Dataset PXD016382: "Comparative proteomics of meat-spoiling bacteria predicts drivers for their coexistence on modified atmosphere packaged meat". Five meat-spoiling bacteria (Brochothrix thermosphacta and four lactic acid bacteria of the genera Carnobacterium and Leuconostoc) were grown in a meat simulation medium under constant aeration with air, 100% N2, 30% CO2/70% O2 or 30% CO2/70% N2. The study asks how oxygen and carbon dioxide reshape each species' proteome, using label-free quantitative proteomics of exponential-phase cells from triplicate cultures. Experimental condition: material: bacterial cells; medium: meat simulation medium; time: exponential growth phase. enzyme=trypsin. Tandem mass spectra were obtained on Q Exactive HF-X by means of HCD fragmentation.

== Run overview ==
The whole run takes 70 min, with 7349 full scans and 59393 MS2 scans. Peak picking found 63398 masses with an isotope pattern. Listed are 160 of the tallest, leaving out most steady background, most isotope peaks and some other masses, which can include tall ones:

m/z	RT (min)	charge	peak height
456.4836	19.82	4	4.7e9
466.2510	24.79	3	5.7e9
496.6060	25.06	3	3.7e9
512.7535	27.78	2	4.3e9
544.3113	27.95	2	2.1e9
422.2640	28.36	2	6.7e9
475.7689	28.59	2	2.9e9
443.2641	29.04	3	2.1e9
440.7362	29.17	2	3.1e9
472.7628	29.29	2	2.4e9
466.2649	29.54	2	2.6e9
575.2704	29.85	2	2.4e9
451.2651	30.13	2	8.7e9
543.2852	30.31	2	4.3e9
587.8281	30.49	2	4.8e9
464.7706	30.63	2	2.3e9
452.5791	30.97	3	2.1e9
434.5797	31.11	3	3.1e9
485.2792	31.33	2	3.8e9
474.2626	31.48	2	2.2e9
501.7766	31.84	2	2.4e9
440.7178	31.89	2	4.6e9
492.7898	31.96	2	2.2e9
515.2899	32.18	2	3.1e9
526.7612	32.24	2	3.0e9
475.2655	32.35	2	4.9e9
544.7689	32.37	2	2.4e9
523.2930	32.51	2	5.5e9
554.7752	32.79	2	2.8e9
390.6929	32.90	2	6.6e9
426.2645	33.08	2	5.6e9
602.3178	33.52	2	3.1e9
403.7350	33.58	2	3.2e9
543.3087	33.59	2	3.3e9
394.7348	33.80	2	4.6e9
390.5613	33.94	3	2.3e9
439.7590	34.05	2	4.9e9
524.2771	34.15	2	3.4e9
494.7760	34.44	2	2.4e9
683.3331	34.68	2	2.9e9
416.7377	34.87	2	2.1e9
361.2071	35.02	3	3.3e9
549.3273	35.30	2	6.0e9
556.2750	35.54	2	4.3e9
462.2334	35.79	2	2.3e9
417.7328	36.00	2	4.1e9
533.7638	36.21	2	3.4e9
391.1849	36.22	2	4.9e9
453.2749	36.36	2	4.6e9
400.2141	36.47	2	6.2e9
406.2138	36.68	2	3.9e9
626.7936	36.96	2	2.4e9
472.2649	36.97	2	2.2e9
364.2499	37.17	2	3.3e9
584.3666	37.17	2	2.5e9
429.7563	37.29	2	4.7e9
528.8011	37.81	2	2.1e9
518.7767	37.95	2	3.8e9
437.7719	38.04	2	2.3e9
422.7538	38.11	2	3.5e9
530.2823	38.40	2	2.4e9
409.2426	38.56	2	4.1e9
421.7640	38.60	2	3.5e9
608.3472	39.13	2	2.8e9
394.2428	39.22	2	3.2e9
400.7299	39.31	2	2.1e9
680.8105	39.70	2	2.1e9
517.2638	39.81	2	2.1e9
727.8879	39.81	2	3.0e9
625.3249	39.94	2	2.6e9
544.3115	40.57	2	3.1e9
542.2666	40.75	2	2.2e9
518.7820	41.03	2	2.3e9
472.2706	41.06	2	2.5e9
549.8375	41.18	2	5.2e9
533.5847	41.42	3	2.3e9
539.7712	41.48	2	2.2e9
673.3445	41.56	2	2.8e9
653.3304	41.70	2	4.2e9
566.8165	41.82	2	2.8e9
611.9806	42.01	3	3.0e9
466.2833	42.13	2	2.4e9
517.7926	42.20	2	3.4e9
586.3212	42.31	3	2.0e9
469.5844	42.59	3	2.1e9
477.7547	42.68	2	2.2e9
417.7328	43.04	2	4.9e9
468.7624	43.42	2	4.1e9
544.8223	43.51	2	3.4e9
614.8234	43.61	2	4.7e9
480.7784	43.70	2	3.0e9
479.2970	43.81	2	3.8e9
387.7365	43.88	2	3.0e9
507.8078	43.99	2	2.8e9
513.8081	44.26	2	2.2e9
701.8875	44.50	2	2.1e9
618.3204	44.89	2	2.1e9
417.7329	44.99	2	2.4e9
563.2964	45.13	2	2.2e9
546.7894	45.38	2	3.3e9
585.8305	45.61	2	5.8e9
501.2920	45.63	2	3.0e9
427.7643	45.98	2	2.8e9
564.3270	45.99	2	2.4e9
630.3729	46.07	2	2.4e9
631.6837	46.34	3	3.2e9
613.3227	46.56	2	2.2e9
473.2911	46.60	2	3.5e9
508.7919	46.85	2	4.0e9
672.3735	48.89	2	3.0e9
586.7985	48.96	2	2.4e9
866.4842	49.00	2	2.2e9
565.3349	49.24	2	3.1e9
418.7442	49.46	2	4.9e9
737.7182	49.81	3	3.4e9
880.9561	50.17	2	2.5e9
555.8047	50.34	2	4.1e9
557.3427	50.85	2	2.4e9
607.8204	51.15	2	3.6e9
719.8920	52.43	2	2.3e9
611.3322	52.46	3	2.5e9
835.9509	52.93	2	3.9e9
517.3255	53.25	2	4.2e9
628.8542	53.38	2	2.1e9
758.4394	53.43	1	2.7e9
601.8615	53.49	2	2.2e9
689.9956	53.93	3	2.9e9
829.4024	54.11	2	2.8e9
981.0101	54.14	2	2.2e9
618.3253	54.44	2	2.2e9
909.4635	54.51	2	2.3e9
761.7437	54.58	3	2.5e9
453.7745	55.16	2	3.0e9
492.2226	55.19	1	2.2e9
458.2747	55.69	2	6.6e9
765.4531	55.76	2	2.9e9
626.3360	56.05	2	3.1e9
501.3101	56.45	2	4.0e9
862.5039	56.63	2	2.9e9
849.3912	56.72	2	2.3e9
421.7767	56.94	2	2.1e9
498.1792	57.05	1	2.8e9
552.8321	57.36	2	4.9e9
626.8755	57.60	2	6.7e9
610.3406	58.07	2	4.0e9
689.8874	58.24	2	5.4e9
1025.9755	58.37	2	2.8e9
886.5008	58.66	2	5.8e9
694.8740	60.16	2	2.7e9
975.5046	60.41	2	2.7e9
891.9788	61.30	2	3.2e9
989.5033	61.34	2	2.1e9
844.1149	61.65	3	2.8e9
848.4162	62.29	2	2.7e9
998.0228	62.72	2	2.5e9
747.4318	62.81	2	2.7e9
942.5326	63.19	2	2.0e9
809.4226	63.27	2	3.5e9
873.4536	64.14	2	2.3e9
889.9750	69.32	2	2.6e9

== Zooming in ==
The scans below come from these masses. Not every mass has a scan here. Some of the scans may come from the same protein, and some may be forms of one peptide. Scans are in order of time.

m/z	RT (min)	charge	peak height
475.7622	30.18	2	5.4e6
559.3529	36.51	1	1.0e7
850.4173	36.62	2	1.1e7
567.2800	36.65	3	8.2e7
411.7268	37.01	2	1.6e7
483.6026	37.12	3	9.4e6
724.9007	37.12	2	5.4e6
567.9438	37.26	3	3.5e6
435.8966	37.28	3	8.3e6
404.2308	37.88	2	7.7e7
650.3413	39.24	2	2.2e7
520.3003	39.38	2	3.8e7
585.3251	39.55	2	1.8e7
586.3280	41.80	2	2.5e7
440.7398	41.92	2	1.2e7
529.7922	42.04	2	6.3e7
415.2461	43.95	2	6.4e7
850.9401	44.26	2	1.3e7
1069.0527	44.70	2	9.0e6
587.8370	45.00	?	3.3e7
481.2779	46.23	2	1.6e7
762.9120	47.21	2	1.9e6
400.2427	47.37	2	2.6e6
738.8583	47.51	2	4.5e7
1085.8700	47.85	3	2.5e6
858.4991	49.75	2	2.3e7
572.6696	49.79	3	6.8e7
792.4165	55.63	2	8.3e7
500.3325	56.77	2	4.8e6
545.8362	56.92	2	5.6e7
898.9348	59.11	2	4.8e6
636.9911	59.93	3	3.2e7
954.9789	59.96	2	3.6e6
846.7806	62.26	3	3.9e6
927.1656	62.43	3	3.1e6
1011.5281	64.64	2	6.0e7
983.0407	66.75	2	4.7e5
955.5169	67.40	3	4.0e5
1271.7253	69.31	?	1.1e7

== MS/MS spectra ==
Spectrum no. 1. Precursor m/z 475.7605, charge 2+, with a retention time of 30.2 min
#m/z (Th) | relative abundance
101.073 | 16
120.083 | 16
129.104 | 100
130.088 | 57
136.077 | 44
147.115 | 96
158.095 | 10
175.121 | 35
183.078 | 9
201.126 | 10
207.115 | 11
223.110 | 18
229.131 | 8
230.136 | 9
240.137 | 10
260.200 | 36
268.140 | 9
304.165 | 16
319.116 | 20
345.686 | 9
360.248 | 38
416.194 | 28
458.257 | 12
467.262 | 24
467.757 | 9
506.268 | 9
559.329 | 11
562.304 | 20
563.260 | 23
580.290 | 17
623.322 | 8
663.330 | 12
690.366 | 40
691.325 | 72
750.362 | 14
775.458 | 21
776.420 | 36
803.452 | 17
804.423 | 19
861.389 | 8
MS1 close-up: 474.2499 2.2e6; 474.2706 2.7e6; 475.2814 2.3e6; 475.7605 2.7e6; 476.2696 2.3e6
What each peak is:
101.07	immonium Q
120.08	immonium F
129.10	y1-H2O
130.09	y1-NH3
147.12	y1
260.20	y2
416.19	b4
563.26	b5
663.33	a6
691.33	b6
Best match: GRSDFQIK (99%)

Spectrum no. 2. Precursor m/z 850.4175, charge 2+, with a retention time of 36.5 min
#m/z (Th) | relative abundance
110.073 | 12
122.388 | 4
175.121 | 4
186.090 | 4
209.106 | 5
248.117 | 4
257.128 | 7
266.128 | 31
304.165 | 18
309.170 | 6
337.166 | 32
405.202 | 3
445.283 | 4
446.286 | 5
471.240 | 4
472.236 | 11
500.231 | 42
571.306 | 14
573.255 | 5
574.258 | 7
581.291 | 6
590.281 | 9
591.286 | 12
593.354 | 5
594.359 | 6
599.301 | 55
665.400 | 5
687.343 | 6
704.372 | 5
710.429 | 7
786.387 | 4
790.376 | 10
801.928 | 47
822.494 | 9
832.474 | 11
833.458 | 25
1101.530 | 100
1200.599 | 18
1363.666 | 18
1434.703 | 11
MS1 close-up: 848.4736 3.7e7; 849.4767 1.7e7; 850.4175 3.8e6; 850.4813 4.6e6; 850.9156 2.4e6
What each peak is:
110.07	immonium H
175.12	y1
209.11	HA internal
248.12	b3-H2O
266.13	b3
304.17	y2
309.17	a4
337.17	b4
471.24	HAYV internal
472.24	a5
500.23	b5
571.31	a6
581.29	b6-H2O
599.30	b6
786.39	y14^2
790.38	y7
1101.53	y10
1200.60	y11
1363.67	y12
1434.70	y13
Best match: AGHAYVPVDVNSADER (99%)

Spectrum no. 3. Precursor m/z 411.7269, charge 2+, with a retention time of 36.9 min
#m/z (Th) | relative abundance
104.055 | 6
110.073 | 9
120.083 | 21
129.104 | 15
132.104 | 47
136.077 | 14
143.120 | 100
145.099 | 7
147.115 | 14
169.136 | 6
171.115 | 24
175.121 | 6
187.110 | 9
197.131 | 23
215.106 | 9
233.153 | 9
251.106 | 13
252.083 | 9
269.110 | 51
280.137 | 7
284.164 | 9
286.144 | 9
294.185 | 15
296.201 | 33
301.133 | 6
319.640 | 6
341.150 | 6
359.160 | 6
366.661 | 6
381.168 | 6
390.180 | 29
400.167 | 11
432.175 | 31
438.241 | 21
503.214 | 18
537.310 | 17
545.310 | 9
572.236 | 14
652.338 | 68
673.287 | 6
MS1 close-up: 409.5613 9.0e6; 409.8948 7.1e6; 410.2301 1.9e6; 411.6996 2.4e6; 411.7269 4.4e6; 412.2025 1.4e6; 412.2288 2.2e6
What each peak is:
120.08	immonium F
129.10	y1-H2O
143.12	a2
147.12	y1
171.12	b2
286.14	b3
294.19	y2
359.16	DVGS internal
438.24	y4
537.31	y5
652.34	y6
Best match: AVDVGSFK (99%)

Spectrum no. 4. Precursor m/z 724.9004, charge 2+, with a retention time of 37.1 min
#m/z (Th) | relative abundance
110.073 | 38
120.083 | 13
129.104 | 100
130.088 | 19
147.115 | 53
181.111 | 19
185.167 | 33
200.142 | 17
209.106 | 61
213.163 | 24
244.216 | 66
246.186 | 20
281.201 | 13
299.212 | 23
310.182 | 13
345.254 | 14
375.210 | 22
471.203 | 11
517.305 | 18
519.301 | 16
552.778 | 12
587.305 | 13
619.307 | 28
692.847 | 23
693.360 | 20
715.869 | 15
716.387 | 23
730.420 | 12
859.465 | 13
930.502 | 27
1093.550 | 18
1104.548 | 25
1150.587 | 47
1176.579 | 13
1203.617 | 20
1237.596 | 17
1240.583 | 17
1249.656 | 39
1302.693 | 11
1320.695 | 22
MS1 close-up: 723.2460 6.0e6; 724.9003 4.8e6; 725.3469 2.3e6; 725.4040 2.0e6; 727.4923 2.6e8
What each peak is:
129.10	y1-H2O
130.09	y1-NH3
147.12	y1
200.14	b2
246.19	y2
281.20	b3-H2O
299.21	b3
345.25	y3
517.31	y5
519.30	b5
552.78	b11^2
716.39	prec-NH3^2
730.42	y7
859.47	y8
930.50	y9
1104.55	b11
1150.59	y11
1203.62	b12
1249.66	y12
1302.69	b13
1320.70	y13
Best match: KAVGYAENVGDVVK (99%)

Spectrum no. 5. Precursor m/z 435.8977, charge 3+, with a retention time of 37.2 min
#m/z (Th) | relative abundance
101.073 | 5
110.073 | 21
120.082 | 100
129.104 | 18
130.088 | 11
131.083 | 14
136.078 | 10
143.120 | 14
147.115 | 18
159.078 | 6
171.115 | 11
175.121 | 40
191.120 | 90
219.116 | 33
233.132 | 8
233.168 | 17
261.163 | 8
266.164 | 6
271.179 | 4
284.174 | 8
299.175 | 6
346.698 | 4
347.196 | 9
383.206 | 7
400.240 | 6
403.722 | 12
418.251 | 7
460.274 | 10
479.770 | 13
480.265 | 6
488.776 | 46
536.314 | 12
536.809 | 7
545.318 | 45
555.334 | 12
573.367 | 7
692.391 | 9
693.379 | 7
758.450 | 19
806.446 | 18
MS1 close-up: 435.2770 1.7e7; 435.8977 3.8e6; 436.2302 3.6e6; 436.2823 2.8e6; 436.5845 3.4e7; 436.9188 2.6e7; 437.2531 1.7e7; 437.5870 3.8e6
What each peak is:
110.07	immonium H
120.08	immonium F
129.10	y1-H2O
130.09	y1-NH3
131.08	a2
136.08	immonium Y
147.12	y1
159.08	b2
Best match: SAPYNFGHVVSK (50%)

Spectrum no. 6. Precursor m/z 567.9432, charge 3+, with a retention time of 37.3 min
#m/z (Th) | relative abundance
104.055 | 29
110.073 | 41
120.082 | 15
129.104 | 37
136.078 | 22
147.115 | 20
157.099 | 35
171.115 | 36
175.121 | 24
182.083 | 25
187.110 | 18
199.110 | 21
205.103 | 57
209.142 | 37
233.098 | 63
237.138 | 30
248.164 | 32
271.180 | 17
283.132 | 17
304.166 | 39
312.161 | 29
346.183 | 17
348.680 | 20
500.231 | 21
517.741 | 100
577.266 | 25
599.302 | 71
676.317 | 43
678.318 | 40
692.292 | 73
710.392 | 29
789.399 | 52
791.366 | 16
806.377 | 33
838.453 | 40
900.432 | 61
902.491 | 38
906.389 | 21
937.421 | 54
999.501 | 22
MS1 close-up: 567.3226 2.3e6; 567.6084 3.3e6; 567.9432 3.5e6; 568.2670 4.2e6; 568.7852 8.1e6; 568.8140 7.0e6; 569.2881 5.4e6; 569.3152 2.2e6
What each peak is:
110.07	immonium H
136.08	immonium Y
175.12	y1
304.17	y2
312.16	PVD internal
348.68	b7^2
500.23	b5
577.27	y5
599.30	b6
692.29	y6
791.37	y7
806.38	y15-H2O^2
906.39	y8
Best match: AGHAYVPVDVN(deam)SADER via the M+1 peak (75%)

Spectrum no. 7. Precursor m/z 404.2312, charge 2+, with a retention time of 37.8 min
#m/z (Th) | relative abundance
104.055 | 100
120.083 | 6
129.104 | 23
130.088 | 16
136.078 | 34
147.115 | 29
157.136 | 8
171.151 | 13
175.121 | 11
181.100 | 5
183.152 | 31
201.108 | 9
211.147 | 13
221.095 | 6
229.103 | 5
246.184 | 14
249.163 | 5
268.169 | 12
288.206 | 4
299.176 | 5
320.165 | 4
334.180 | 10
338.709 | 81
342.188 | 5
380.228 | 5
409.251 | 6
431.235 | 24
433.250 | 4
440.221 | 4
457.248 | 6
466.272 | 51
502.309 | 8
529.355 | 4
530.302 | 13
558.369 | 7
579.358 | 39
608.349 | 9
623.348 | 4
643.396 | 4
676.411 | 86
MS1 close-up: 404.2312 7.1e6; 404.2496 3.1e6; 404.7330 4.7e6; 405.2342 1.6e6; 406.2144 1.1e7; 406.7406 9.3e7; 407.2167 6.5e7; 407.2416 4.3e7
What each peak is:
104.06	immonium M
129.10	y1-H2O
130.09	y1-NH3
136.08	immonium Y
147.12	y1
183.15	PI-CO internal
201.11	a2
211.15	PI internal
221.10	GY internal
229.10	b2
246.18	y2
268.17	PIG internal
320.17	GYV internal
334.18	IGY internal
338.71	y6^2
342.19	b3
409.25	y3
431.24	PIGY internal
433.25	IGYV internal
466.27	y4
530.30	PIGYV internal
579.36	y5
676.41	y6
Best match: MPIGYVK (99%)

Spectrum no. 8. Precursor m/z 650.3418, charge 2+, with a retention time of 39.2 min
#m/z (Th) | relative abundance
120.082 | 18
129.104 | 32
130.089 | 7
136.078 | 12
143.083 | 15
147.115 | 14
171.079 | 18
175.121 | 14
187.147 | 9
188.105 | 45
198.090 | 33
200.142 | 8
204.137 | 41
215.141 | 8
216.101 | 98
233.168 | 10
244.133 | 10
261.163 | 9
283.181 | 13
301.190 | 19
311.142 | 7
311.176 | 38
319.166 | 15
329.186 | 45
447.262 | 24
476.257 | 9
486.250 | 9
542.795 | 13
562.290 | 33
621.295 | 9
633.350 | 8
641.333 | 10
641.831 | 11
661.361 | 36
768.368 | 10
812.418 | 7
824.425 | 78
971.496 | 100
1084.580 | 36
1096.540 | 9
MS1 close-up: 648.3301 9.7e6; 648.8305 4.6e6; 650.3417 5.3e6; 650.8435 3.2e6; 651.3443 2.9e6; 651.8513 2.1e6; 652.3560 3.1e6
What each peak is:
120.08	immonium F
129.10	y1-H2O
130.09	y1-NH3
136.08	immonium Y
147.12	y1
187.15	TL-CO internal
188.11	a2
198.09	b2-H2O
204.14	y2
215.14	TL internal
216.10	b2
233.17	LF-CO internal
244.13	DK internal
261.16	LF internal
301.19	a3
311.14	FY internal
311.18	b3-H2O
319.17	y3
329.19	b3
447.26	y4
476.26	b4
486.25	y8^2
542.80	y9^2
562.29	y5
641.33	prec-H2O^2
641.83	prec-NH3^2
661.36	y6
824.43	y7
971.50	y8
1084.58	y9
1096.54	b9
Best match: NTLFYVDKDGK (50%); else NTIFYVDKDGK (50%)
Leucine and isoleucine cannot be told apart here.

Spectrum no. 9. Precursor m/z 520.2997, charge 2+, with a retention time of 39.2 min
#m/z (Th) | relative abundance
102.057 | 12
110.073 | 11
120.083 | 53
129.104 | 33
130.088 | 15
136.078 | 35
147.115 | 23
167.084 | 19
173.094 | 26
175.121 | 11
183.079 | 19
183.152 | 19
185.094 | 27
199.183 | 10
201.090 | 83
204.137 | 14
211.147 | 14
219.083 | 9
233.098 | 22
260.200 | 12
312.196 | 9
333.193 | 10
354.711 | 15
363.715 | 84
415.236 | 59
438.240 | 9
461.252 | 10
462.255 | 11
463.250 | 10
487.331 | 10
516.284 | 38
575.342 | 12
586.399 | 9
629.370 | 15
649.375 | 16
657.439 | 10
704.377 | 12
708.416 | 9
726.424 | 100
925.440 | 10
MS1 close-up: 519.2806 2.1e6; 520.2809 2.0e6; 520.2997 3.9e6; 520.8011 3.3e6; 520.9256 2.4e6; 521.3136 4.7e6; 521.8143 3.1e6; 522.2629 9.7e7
What each peak is:
102.06	a1
129.10	y1-H2O
130.09	y1-NH3
147.12	y1
173.09	a2
183.08	b2-H2O
183.15	LP-CO internal
201.09	b2
204.14	y2
211.15	LP internal
312.20	PLT internal
354.71	y7-H2O^2
363.72	y7^2
415.24	y4
516.28	y5
629.37	y6
708.42	y7-H2O
726.42	y7
Best match: EALPLTPNGK (99%)

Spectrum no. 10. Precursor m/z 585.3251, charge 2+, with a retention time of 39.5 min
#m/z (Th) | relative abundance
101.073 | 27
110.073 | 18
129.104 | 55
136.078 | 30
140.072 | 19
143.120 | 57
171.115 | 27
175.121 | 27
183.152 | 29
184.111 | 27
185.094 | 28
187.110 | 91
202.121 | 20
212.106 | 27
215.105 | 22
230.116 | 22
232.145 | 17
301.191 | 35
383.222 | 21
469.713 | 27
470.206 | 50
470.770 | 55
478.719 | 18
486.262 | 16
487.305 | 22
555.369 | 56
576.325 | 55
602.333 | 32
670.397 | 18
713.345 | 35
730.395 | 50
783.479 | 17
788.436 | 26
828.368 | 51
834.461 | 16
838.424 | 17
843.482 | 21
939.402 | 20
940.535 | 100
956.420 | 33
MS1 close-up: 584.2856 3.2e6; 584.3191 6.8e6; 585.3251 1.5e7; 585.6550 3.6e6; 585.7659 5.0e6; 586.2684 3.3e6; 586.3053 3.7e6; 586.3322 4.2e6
What each peak is:
101.07	a1
175.12	y1
202.12	a2
212.11	b2-H2O
230.12	b2
470.77	y8^2
487.31	y4
576.33	prec-H2O^2
602.33	y5
730.40	y6
843.48	y7
940.54	y8
Best match: QTPLQDVNVR (99%)

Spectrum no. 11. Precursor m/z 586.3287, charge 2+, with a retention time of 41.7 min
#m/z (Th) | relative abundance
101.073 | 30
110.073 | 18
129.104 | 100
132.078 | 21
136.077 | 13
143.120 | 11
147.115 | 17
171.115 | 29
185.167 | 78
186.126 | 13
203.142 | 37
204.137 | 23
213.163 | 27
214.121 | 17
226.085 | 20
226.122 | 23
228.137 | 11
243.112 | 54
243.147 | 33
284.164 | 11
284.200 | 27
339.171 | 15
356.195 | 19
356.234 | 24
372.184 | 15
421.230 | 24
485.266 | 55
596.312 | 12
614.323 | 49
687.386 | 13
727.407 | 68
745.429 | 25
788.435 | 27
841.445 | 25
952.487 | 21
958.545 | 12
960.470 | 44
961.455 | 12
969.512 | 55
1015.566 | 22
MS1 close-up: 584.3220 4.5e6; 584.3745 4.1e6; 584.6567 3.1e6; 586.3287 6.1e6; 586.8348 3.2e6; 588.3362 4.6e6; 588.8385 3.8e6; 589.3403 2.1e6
What each peak is:
101.07	immonium Q
203.14	y2
226.12	b2-NH3
243.15	b2
356.20	INQ internal
356.23	b3
372.18	IEE internal
421.23	b7^2
485.27	IEEI internal
596.31	b5-H2O
614.32	b5
727.41	b6
841.45	b7
952.49	b8-NH3
969.51	b8
Best match: NKIEEINQLA (99%)

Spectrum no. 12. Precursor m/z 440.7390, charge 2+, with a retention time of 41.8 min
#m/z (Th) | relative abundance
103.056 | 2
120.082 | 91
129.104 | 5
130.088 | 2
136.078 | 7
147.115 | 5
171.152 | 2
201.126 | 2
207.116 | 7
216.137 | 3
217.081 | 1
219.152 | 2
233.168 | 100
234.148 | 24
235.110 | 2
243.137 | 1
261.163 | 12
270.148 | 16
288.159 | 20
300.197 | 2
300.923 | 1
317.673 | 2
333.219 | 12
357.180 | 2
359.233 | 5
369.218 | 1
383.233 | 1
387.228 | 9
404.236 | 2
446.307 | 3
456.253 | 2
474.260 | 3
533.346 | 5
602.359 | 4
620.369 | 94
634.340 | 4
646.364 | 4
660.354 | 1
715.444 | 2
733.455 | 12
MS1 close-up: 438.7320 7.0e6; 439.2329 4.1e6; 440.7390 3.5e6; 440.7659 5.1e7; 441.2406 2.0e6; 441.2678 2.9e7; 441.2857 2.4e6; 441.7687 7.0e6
What each peak is:
129.10	y1-H2O
130.09	y1-NH3
136.08	immonium Y
147.12	y1
207.12	a2
235.11	b2
404.24	y3
646.36	y5
Best match: AYIEAWK (90%)

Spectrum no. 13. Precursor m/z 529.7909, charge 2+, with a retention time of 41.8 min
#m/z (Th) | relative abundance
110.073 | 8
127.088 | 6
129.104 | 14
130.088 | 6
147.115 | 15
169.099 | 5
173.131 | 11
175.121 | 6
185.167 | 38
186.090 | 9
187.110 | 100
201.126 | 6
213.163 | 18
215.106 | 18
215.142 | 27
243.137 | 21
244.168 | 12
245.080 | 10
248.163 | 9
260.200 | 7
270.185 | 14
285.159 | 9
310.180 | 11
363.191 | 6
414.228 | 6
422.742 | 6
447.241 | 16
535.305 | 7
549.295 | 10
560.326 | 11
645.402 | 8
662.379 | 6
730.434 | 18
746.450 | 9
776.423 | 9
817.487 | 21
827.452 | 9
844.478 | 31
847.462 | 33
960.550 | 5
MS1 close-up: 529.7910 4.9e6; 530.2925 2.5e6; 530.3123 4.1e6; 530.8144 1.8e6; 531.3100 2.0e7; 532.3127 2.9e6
What each peak is:
110.07	immonium H
129.10	y1-H2O
130.09	y1-NH3
147.12	y1
187.11	a2
215.11	b2
285.16	NGL internal
310.18	y2
414.23	y7-NH3^2
422.74	y7^2
447.24	y3
560.33	y4
730.43	y6
827.45	y7-NH3
844.48	y7
Best match: DVNGLLHYK (99%)
Probable co-eluting peptide: VLANLSVDTK, 2+, precursor 530.31. Ions: b2 213.16, y2 248.16, y3 363.19, y5 549.30, y6 662.38, y7 776.42, y8 847.46, y9 960.55

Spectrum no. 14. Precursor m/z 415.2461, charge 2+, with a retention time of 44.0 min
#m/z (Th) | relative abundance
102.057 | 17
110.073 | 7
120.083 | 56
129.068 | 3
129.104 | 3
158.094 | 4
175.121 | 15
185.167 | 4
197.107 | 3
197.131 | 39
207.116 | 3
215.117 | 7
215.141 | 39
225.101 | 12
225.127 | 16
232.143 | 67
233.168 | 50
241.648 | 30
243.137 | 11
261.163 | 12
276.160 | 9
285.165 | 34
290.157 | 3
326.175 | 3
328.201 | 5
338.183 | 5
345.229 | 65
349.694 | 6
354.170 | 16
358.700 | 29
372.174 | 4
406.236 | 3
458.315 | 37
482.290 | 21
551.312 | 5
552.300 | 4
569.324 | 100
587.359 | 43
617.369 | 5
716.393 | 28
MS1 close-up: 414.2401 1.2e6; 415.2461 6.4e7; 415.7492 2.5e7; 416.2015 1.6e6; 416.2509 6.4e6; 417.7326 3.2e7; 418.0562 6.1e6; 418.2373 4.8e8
What each peak is:
102.06	a1
158.09	y1-NH3
175.12	y1
215.12	y2-NH3
215.14	a2
225.13	b2-H2O
232.14	y2
243.14	b2
328.20	y3-NH3
345.23	y3
354.17	b3-H2O
458.32	y4
587.36	y5
Best match: ELELIGR (99%)

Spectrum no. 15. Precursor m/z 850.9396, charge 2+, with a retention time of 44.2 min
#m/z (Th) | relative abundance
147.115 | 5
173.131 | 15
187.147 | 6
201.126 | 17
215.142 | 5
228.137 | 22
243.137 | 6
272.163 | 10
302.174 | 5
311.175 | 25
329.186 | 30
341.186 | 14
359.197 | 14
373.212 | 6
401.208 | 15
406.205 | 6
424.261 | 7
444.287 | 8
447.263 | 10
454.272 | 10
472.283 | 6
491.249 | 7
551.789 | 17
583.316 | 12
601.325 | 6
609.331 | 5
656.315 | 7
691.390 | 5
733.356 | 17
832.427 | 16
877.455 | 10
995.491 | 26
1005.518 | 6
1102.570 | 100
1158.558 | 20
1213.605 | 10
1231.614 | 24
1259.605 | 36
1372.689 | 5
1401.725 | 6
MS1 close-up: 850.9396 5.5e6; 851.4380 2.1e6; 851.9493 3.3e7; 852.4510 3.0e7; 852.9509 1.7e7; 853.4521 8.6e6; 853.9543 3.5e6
What each peak is:
147.12	y1
187.15	TI-CO internal
215.14	TI internal
228.14	b2
311.18	b3-H2O
329.19	b3
359.20	y3-NH3
424.26	b4-H2O
491.25	y4
733.36	y6
832.43	y7
995.49	y8
1158.56	y9
1259.61	y10
1372.69	y11
Best match: LNTITYYVNQDQTK (99%)

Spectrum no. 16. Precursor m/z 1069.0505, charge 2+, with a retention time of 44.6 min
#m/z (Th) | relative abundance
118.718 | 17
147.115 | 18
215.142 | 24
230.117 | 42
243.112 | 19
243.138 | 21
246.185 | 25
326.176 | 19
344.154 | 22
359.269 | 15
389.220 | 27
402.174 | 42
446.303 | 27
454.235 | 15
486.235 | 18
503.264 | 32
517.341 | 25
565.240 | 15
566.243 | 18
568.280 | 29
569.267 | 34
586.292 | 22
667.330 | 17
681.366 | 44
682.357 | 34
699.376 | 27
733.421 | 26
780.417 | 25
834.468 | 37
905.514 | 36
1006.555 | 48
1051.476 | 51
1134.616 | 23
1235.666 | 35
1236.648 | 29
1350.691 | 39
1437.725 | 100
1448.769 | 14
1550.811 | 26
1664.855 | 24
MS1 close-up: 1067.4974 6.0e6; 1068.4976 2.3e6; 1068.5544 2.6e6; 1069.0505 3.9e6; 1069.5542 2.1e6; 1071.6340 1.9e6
What each peak is:
147.12	y1
215.14	a2
230.12	TQ internal
243.11	QN internal
243.14	b2
246.19	y2
326.18	b3-H2O
359.27	y3
446.30	y4
454.24	b4-H2O
517.34	y5
568.28	b5-H2O
569.27	b5-NH3
586.29	b5
681.37	b6-H2O
699.38	b6
733.42	y7
834.47	y8
905.51	y9
1006.56	y10
1134.62	y11
1235.67	y12
1350.69	y13
1437.73	y14
1550.81	y15
1664.86	y16
Best match: ELTQNLSDTQTATSEASLVK via the M+1 peak (99%)

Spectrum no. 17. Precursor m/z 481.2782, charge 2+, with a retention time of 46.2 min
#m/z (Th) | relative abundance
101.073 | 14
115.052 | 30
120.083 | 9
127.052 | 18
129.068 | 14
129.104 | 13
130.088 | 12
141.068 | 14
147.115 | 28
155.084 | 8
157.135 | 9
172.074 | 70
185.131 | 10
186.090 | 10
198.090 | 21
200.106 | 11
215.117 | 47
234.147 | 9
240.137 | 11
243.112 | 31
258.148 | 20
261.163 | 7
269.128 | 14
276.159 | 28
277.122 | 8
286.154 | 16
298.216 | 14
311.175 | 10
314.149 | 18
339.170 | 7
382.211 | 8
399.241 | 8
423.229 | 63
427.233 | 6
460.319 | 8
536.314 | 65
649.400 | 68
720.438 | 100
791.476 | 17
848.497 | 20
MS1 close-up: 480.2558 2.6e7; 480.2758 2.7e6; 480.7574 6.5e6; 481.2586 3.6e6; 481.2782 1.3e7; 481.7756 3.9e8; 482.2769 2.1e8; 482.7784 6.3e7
What each peak is:
120.08	immonium F
129.10	y1-H2O
130.09	y1-NH3
147.12	y1
240.14	b2
460.32	y4
Best match: (pyro)-QKFDIVTK (25%)

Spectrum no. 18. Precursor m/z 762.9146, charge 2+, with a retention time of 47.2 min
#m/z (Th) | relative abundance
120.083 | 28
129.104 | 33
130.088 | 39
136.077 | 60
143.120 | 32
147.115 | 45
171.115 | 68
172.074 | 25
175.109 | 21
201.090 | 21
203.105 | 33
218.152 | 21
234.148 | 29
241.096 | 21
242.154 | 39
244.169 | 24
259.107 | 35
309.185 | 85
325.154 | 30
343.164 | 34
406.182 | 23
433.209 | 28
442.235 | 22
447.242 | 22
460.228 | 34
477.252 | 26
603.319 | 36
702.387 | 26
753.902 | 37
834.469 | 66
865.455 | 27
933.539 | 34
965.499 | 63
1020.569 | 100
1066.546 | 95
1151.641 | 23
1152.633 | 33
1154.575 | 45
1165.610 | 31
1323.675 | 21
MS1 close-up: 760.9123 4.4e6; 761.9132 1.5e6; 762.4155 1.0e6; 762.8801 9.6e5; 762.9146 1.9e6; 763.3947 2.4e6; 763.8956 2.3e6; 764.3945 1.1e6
What each peak is:
129.10	y1-H2O
130.09	y1-NH3
136.08	immonium Y
147.12	y1
234.15	y2
753.90	prec-H2O^2
834.47	y8
933.54	y9
1020.57	y10
Best match: YGNGLSVTADTLVSK (90%)
Probable co-eluting peptide: VAAEGMTYVAVDGNK, 2+, precursor 762.88. Ions: b2 171.12, b3 242.15, y4 433.21, y6 603.32, y7 702.39, y8 865.46, y11 1154.58

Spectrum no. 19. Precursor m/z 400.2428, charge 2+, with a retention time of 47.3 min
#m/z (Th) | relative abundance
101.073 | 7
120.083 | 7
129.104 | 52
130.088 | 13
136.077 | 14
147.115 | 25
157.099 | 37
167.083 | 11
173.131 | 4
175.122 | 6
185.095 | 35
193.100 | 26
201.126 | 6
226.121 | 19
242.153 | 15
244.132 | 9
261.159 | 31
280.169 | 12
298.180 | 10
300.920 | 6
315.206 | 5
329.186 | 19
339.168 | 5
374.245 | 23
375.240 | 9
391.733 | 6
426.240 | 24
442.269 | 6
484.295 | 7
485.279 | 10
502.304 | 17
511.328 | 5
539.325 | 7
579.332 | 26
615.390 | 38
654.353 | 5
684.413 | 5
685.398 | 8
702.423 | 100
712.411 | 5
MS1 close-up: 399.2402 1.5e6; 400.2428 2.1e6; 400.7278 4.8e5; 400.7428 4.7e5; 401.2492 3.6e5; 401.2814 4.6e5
What each peak is:
101.07	immonium Q
129.10	y1-H2O
130.09	y1-NH3
147.12	y1
157.10	a2
167.08	b2-H2O
173.13	SL-CO internal
185.10	b2
201.13	SL internal
242.15	LQ internal
244.13	y2-NH3
261.16	y2
280.17	b3-H2O
298.18	b3
329.19	SLQ internal
374.25	y3
391.73	prec-NH3^2
426.24	b4
442.27	SLQL internal
484.30	y4-H2O
485.28	y4-NH3
502.30	y4
511.33	a5
539.33	b5
615.39	y5
684.41	y6-H2O
685.40	y6-NH3
702.42	y6
Best match: PSLQLNK (99%)

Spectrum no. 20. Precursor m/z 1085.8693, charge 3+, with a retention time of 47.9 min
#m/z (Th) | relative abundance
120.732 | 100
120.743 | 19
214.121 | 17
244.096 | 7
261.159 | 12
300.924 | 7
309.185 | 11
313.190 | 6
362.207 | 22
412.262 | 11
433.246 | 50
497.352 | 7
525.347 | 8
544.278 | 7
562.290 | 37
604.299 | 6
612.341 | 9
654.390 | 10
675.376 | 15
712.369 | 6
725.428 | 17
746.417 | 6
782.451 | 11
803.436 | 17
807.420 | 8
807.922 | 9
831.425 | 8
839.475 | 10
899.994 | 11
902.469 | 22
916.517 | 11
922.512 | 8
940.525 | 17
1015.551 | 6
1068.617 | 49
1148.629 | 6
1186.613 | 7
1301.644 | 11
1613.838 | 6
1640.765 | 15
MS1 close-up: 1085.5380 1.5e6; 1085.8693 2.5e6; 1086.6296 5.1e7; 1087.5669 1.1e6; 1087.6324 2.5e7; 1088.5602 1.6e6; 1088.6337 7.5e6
What each peak is: no assignments
Best match: none found

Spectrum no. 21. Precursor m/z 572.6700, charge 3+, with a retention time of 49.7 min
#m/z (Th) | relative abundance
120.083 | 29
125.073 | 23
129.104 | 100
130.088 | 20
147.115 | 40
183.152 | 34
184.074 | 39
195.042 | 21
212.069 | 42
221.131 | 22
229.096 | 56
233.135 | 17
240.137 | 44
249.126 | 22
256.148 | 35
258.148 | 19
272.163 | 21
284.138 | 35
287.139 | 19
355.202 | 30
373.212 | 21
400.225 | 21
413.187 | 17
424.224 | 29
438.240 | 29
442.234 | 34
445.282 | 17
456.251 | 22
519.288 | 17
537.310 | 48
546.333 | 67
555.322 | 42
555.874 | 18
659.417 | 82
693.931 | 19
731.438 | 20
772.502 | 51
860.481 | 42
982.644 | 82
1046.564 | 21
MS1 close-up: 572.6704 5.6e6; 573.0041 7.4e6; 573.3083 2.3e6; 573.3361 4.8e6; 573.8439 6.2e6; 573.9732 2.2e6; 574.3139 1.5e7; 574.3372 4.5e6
What each peak is:
120.08	immonium F
129.10	y1-H2O
130.09	y1-NH3
147.12	y1
212.07	b2-NH3
229.10	b2
287.14	TNA internal
355.20	EKP internal
400.23	LTNA internal
445.28	y4
546.33	y5
555.87	y10^2
659.42	y6
693.93	y12^2
772.50	y7
982.64	y9
Best match: NNTFEKPILLTNAIK (99%)

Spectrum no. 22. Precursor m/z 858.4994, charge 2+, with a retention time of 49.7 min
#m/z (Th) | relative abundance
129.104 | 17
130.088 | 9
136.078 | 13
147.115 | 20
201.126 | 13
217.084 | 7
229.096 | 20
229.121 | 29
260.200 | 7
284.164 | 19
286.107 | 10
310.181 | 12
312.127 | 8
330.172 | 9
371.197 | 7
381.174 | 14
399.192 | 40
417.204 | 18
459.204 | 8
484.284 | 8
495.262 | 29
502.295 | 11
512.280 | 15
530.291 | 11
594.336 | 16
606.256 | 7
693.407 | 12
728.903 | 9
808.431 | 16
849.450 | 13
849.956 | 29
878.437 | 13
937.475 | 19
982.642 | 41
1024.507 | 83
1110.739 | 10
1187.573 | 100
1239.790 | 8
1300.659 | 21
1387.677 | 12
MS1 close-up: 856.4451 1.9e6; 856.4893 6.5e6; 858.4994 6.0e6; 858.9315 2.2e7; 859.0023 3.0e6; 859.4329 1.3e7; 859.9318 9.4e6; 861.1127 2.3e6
The same neutral mass as scan 21, at another charge and at about the same time. Recurring here: that scan's b2, y1 and y9.
What each peak is:
129.10	y1-H2O
130.09	y1-NH3
147.12	y1
229.10	b2
260.20	y2
459.20	b4-H2O
606.26	b5
728.90	b13^2
982.64	y9
1110.74	y10
1239.79	y11
Best match: NNTFEKPILLTNAIK (90%)
Probable co-eluting peptide: LDTSLYSEDVVNAYK, 2+, precursor 858.93. Ions: b2 229.12, y2 310.18, b3 330.17, b4 417.20, y4 495.26, b5 530.29, y5 594.34, y7 808.43, y8 937.48, y9 1024.51, y10 1187.57, y11 1300.66

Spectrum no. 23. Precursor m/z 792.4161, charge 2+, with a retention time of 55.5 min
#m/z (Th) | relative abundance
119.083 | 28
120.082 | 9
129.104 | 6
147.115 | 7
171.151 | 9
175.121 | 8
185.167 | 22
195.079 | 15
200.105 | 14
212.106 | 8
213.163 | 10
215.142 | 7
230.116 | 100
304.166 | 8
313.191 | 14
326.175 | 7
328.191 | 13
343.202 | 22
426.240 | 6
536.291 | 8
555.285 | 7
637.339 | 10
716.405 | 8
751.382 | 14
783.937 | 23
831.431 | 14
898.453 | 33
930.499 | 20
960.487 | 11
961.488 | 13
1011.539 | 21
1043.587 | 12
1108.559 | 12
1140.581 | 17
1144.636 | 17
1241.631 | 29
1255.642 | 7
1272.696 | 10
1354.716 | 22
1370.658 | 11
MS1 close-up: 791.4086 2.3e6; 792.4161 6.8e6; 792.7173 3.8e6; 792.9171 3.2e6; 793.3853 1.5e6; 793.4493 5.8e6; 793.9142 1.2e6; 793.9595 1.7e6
What each peak is:
120.08	immonium F
129.10	y1-H2O
147.12	y1
212.11	b2-H2O
215.14	LT internal
230.12	b2
326.18	b3-NH3
343.20	b3
426.24	b4-H2O
536.29	y5
555.29	b5-H2O
637.34	y6
751.38	y7
898.45	y8
1011.54	y9
1140.58	y10
1241.63	y11
1354.72	y12
Best match: TQLTEIFNTGNAFK (99%)

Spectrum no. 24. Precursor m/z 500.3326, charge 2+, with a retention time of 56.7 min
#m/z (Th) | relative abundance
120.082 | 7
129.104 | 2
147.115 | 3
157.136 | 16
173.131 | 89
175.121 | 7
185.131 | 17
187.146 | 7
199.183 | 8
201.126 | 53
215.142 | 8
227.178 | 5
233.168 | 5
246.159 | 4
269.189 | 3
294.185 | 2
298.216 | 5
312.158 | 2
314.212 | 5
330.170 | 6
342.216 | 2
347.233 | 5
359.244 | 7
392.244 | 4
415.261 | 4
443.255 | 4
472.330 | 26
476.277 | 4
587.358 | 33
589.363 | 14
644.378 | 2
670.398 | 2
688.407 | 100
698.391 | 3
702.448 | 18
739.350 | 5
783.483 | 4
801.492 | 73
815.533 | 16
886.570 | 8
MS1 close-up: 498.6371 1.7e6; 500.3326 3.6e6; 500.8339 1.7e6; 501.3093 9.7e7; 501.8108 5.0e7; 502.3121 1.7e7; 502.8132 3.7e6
What each peak is:
129.10	y1-H2O
147.12	y1
157.14	a2
185.13	b2
298.22	b3
347.23	y3
476.28	y4
589.36	y5
702.45	y6
815.53	y7
886.57	y8
Best match: LAILLESLK (99%)
Probable co-eluting peptide: SLITDIIAR, 2+, precursor 501.31. Ions: y1 175.12, b2 201.13, y2 246.16, b3 314.21, y3 359.24, b4 415.26, y4 472.33, y5 587.36, y6 688.41, y7 801.49

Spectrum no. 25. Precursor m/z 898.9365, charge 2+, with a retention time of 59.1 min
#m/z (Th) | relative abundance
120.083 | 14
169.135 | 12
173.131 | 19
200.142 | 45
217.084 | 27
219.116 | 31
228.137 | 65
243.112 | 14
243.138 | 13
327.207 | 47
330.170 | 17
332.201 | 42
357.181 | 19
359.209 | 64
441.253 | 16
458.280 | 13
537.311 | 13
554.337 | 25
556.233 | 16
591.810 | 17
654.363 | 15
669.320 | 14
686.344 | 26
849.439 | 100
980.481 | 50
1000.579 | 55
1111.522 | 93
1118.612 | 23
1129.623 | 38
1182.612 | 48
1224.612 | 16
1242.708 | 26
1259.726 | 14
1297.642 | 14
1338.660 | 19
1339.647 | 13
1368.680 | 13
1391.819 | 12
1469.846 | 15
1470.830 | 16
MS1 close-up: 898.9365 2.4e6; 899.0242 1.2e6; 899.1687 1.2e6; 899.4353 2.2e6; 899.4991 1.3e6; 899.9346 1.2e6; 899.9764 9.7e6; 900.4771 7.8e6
What each peak is:
200.14	NI-CO internal
217.08	b2
228.14	NI internal
243.14	EL internal
330.17	b3
357.18	LEN internal
359.21	y3
441.25	y4-NH3
458.28	y4
556.23	b5-NH3
669.32	b6-NH3
686.34	b6
849.44	y7
980.48	y8
1111.52	y9
1224.61	y10
1338.66	y11
Best match: SELENIMMPYMVPSR (99%)

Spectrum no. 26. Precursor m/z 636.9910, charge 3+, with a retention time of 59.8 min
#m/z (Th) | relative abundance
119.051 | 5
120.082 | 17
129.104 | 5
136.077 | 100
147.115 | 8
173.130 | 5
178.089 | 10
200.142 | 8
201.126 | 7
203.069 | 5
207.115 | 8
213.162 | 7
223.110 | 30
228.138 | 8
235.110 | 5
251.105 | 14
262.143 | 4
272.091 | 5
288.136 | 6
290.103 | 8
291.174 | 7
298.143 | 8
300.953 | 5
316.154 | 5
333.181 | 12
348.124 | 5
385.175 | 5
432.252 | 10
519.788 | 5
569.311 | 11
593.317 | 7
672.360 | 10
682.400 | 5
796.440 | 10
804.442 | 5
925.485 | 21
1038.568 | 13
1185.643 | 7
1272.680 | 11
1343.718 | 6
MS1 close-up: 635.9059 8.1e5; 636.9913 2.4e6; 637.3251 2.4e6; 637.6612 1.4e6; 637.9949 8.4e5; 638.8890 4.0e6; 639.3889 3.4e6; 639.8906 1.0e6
What each peak is:
120.08	immonium F
129.10	y1-H2O
136.08	immonium Y
147.12	y1
173.13	SL-CO internal
200.14	NL-CO internal
201.13	SL internal
203.07	SD internal
207.12	SF-CO internal
223.11	a2
228.14	NL internal
235.11	SF internal
251.11	b2
262.14	y2
272.09	SDS-H2O internal
290.10	SDS internal
316.15	y3-NH3
333.18	y3
348.12	b3-H2O
432.25	y4
519.79	y9^2
569.31	y5
593.32	y10^2
672.36	y12^2
682.40	y6
796.44	y7
925.49	y8
1038.57	y9
1185.64	y10
1272.68	y11
1343.72	y12
Best match: YSDSLASFIENLHVADK (99%)

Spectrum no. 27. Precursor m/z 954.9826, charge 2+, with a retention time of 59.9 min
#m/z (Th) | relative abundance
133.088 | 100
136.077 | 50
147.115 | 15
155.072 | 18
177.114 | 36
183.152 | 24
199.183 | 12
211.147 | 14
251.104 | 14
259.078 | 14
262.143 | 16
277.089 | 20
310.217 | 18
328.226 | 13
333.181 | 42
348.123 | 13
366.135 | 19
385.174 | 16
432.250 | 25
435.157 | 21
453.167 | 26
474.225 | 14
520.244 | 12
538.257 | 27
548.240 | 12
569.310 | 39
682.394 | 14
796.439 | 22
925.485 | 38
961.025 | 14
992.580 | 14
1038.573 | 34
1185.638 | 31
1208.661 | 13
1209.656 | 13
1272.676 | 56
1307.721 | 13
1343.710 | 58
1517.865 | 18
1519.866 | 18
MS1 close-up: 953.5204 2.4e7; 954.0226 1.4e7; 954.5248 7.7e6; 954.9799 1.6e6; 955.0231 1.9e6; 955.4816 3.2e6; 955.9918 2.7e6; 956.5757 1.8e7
The same neutral mass as scan 26, in a different charge state and at about the same time. Recurring here: scan 26's y5, y6, y7, y8, y9, y10, y11 and y12.
What each peak is:
136.08	immonium Y
147.12	y1
251.10	b2
262.14	y2
333.18	y3
348.12	b3-H2O
366.14	b3
432.25	y4
435.16	b4-H2O
453.17	b4
548.24	b5-H2O
569.31	y5
682.39	y6
796.44	y7
925.49	y8
1038.57	y9
1185.64	y10
1272.68	y11
1343.71	y12
Best match: YSDSLASFIENLHVADK (99%)

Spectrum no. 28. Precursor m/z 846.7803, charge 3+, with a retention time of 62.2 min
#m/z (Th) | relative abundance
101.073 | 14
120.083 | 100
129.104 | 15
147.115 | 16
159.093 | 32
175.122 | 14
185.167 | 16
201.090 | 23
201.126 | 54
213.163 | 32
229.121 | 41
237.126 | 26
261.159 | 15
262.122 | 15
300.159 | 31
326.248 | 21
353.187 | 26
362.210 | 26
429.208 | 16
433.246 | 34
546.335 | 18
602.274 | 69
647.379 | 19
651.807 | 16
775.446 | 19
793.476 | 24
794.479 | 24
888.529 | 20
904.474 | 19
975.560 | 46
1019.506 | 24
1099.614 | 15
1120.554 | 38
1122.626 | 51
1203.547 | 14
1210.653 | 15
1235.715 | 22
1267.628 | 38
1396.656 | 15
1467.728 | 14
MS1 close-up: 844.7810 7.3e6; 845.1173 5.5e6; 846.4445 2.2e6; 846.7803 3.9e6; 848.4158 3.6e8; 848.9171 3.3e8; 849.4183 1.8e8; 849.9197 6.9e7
What each peak is:
101.07	immonium Q
120.08	immonium F
129.10	y1-H2O
147.12	y1
159.09	immonium W
185.17	VL-CO internal
201.13	VT internal
213.16	VL internal
261.16	y2
362.21	y3
433.25	y4
546.34	y5
602.27	b11^2
647.38	y6
651.81	b12^2
775.45	y7
888.53	y8
975.56	y9
1122.63	y10
1203.55	b11
1235.72	y11
Best match: WSDGKDVTAQDVLFSLQTLATNK via the M+1 peak (99%)

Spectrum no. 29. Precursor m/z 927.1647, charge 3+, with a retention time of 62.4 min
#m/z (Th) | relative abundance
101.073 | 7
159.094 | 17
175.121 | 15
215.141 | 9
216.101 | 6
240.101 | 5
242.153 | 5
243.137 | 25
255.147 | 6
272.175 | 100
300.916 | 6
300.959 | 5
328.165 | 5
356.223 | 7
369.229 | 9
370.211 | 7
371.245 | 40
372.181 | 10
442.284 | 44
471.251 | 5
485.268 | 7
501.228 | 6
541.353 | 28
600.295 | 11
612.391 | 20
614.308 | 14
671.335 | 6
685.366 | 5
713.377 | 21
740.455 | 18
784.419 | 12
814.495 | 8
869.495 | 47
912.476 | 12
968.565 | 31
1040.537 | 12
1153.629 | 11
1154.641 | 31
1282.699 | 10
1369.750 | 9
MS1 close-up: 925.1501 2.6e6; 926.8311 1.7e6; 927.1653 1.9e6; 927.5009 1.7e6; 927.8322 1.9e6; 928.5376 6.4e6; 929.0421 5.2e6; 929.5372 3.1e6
What each peak is:
101.07	immonium Q
159.09	immonium W
175.12	y1
215.14	a2
216.10	QS internal
242.15	QL internal
243.14	b2
255.15	y2-NH3
272.18	y2
328.17	AQQ internal
356.22	b3
370.21	QQL internal
371.25	y3
372.18	ELE internal
442.28	y4
471.25	LEEV internal
485.27	b4
501.23	ELEE internal
541.35	y5
612.39	y6
614.31	b5
685.37	y12^2
713.38	b6
740.46	y7
784.42	b7
869.50	y8
912.48	b8
968.57	y9
1040.54	b9
1153.63	b10
1154.64	y10
1282.70	y11
1369.75	y12
Best match: IELEEVAQQLQQSQWVEQAVAVPR via the M+1 peak (98%)

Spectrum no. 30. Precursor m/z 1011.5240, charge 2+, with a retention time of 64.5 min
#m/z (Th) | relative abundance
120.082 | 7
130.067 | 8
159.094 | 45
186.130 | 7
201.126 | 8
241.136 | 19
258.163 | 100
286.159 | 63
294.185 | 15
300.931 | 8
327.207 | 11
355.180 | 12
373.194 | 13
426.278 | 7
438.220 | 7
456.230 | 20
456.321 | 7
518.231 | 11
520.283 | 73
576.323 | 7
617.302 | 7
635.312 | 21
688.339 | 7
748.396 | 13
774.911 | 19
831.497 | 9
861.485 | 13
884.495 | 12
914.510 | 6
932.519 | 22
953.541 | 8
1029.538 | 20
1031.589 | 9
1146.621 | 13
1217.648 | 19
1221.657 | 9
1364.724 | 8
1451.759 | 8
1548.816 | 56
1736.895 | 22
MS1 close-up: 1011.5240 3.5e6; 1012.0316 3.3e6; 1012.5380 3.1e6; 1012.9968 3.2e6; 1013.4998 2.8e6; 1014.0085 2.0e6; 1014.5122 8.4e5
What each peak is:
120.08	immonium F
159.09	immonium W
258.16	a2
286.16	b2
294.19	y2
355.18	b3-H2O
373.19	b3
456.23	b4-H2O
518.23	PSFAD internal
520.28	y4
617.30	y5-H2O
635.31	y5
748.40	y6
774.91	y14^2
861.49	y7
914.51	y8-H2O
932.52	y8
1031.59	y9
1146.62	y10
1217.65	y11
1364.72	y12
1451.76	y13
1548.82	y14
1736.90	y16
Best match: WVSTPSFADVALLDPEFK (99%)

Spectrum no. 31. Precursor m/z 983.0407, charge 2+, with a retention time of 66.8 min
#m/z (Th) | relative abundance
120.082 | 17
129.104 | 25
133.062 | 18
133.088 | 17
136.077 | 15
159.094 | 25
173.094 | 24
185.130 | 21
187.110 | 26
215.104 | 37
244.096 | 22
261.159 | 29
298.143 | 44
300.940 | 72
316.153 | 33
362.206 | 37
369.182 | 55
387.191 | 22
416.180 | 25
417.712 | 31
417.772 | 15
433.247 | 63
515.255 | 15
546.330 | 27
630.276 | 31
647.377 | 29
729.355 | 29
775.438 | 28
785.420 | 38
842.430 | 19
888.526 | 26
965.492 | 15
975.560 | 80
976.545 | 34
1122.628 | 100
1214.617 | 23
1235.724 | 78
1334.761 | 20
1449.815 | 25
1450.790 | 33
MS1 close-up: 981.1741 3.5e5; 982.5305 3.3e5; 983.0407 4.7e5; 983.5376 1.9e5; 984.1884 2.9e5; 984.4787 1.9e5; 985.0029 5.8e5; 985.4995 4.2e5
What each peak is:
120.08	immonium F
129.10	y1-H2O
173.09	TA internal
185.13	LA internal
187.11	a2
215.10	b2
244.10	QD internal
261.16	y2
298.14	b3-H2O
316.15	b3
362.21	y3
369.18	b4-H2O
387.19	b4
416.18	TAQD internal
433.25	y4
515.26	b5
546.33	y5
630.28	b6
647.38	y6
729.36	b7
775.44	y7
842.43	b8
888.53	y8
975.56	y9
1122.63	y10
1235.72	y11
1334.76	y12
1449.82	y13
Best match: DVTAQDVLFSLQTLATNK via the M+1 peak (99%)

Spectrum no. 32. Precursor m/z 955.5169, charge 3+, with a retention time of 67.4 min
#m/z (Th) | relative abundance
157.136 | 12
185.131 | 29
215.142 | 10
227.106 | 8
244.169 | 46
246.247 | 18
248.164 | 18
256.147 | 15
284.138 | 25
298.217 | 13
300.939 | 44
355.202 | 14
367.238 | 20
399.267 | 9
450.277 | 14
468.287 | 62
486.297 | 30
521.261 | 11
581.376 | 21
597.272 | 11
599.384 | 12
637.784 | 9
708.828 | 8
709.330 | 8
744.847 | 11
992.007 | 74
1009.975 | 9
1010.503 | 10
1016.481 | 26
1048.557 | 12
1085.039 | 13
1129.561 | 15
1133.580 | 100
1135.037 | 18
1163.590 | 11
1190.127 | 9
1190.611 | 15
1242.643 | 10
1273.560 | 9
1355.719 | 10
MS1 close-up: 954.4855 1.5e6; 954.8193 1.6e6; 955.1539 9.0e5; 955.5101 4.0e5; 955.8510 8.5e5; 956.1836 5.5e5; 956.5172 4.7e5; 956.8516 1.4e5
What each peak is:
157.14	a2
185.13	b2
215.14	IT internal
248.16	y2
298.22	b3
399.27	b4
468.29	b5-H2O
486.30	b5
521.26	y5
581.38	b6-H2O
597.27	PWPTD internal
599.38	b6
992.01	y18^2
1016.48	y10
1085.04	y19^2
1129.56	y11
1133.58	y20^2
1190.13	y21^2
1242.64	y12
1355.72	y13
Best match: LAITSLPWPTDWQLLLGATHESADTK (90%)

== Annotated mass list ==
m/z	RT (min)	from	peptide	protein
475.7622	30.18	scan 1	GRSDFQIK	dltA
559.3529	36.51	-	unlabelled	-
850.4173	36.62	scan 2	AGHAYVPVDVNSADER	dltA
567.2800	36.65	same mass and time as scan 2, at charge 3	AGHAYVPVDVNSADER	dltA
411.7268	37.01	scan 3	AVDVGSFK	Peptide-binding protein (A0A9Q3SZ26)
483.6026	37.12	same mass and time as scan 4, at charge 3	KAVGYAENVGDVVK	Peptide-binding protein (A0A9Q3SZ26)
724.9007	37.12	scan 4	KAVGYAENVGDVVK	Peptide-binding protein (A0A9Q3SZ26)
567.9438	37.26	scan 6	AGHAYVPVDVN(deam)SADER via the M+1 peak (uncertain)	dltA, if the peptide is right
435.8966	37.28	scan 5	SAPYNFGHVVSK (uncertain)	Peptide-binding protein (A0A9Q3SZ26), if the peptide is right
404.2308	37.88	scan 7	MPIGYVK	dltA
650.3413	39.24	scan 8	NTLFYVDKDGK (I or L uncertain)	Peptide-binding protein (A0A9Q3SZ26)
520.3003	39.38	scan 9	EALPLTPNGK	dltA
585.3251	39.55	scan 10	QTPLQDVNVR	Peptide-binding protein (A0A9Q3SZ26)
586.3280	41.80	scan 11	NKIEEINQLA	Transporter (A0ABP2B8U9)
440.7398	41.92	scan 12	AYIEAWK	Peptide-binding protein (A0A9Q3SZ26)
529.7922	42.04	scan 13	DVNGLLHYK	dltA
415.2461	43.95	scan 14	ELELIGR	Transporter (A0ABP2B8U9)
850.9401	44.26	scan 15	LNTITYYVNQDQTK	Peptide-binding protein (A0A9Q3SZ26)
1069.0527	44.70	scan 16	ELTQNLSDTQTATSEASLVK via the M+1 peak	a variant or close relative of Peptide-binding protein (A0A9Q3SZ26)
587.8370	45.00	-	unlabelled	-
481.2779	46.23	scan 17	(pyro)-QKFDIVTK (only a guess)	Peptide-binding protein (A0A9Q3SZ26), if the peptide is right
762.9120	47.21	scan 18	YGNGLSVTADTLVSK	Peptide-binding protein (A0A9Q3SZ26)
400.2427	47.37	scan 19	PSLQLNK	dltA
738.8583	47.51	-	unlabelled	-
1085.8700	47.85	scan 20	unlabelled	-
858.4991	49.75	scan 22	NNTFEKPILLTNAIK	dltA
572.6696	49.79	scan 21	NNTFEKPILLTNAIK	dltA
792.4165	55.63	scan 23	TQLTEIFNTGNAFK	dltA
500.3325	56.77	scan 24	LAILLESLK	phosphomevalonate kinase (A0A9Q3SWL5)
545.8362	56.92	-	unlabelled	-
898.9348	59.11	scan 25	SELENIMMPYMVPSR	dltA
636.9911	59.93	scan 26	YSDSLASFIENLHVADK	dltA
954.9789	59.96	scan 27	YSDSLASFIENLHVADK	dltA
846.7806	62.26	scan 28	WSDGKDVTAQDVLFSLQTLATNK via the M+1 peak	Peptide-binding protein (A0A9Q3SZ26)
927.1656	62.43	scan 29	IELEEVAQQLQQSQWVEQAVAVPR via the M+1 peak	dltA
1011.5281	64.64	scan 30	WVSTPSFADVALLDPEFK	dltA
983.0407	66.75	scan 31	DVTAQDVLFSLQTLATNK via the M+1 peak	Peptide-binding protein (A0A9Q3SZ26)
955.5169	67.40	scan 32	LAITSLPWPTDWQLLLGATHESADTK	phosphomevalonate kinase (A0A9Q3SWL5)
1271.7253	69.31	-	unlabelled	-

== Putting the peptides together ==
- Scans 1, 2, 7, 9, 13, 19, 21, 22, 23, 25, 26, 27, 29 and 30: 12 peptides of D-alanine--D-alanyl carrier protein ligase (dltA, A0ABP2B4D5). These scans cover residues 38-54, 77-92, 124-137, 234-258, 321-327, 390-406, 412-435, 453-482 and 487-496 of its 510 residues. Scan 6 may belong here too.
- Scans 3, 4, 8, 10, 12, 15, 16, 18, 28 and 31: 10 peptides of Peptide-binding protein (KIJ12_05905, A0A9Q3SZ26) or of its close relatives. Scans 5 and 17 may belong here too.
- Scans 11 and 14: 2 peptides of Transporter (C122C_1019, A0ABP2B8U9). These scans cover residues 67-73 and 388-397 of its 397 residues.
- Scans 24 and 32: 2 peptides of phosphomevalonate kinase (KIJ12_08150, A0A9Q3SWL5). These scans cover residues 200-225 and 284-292 of its 343 residues.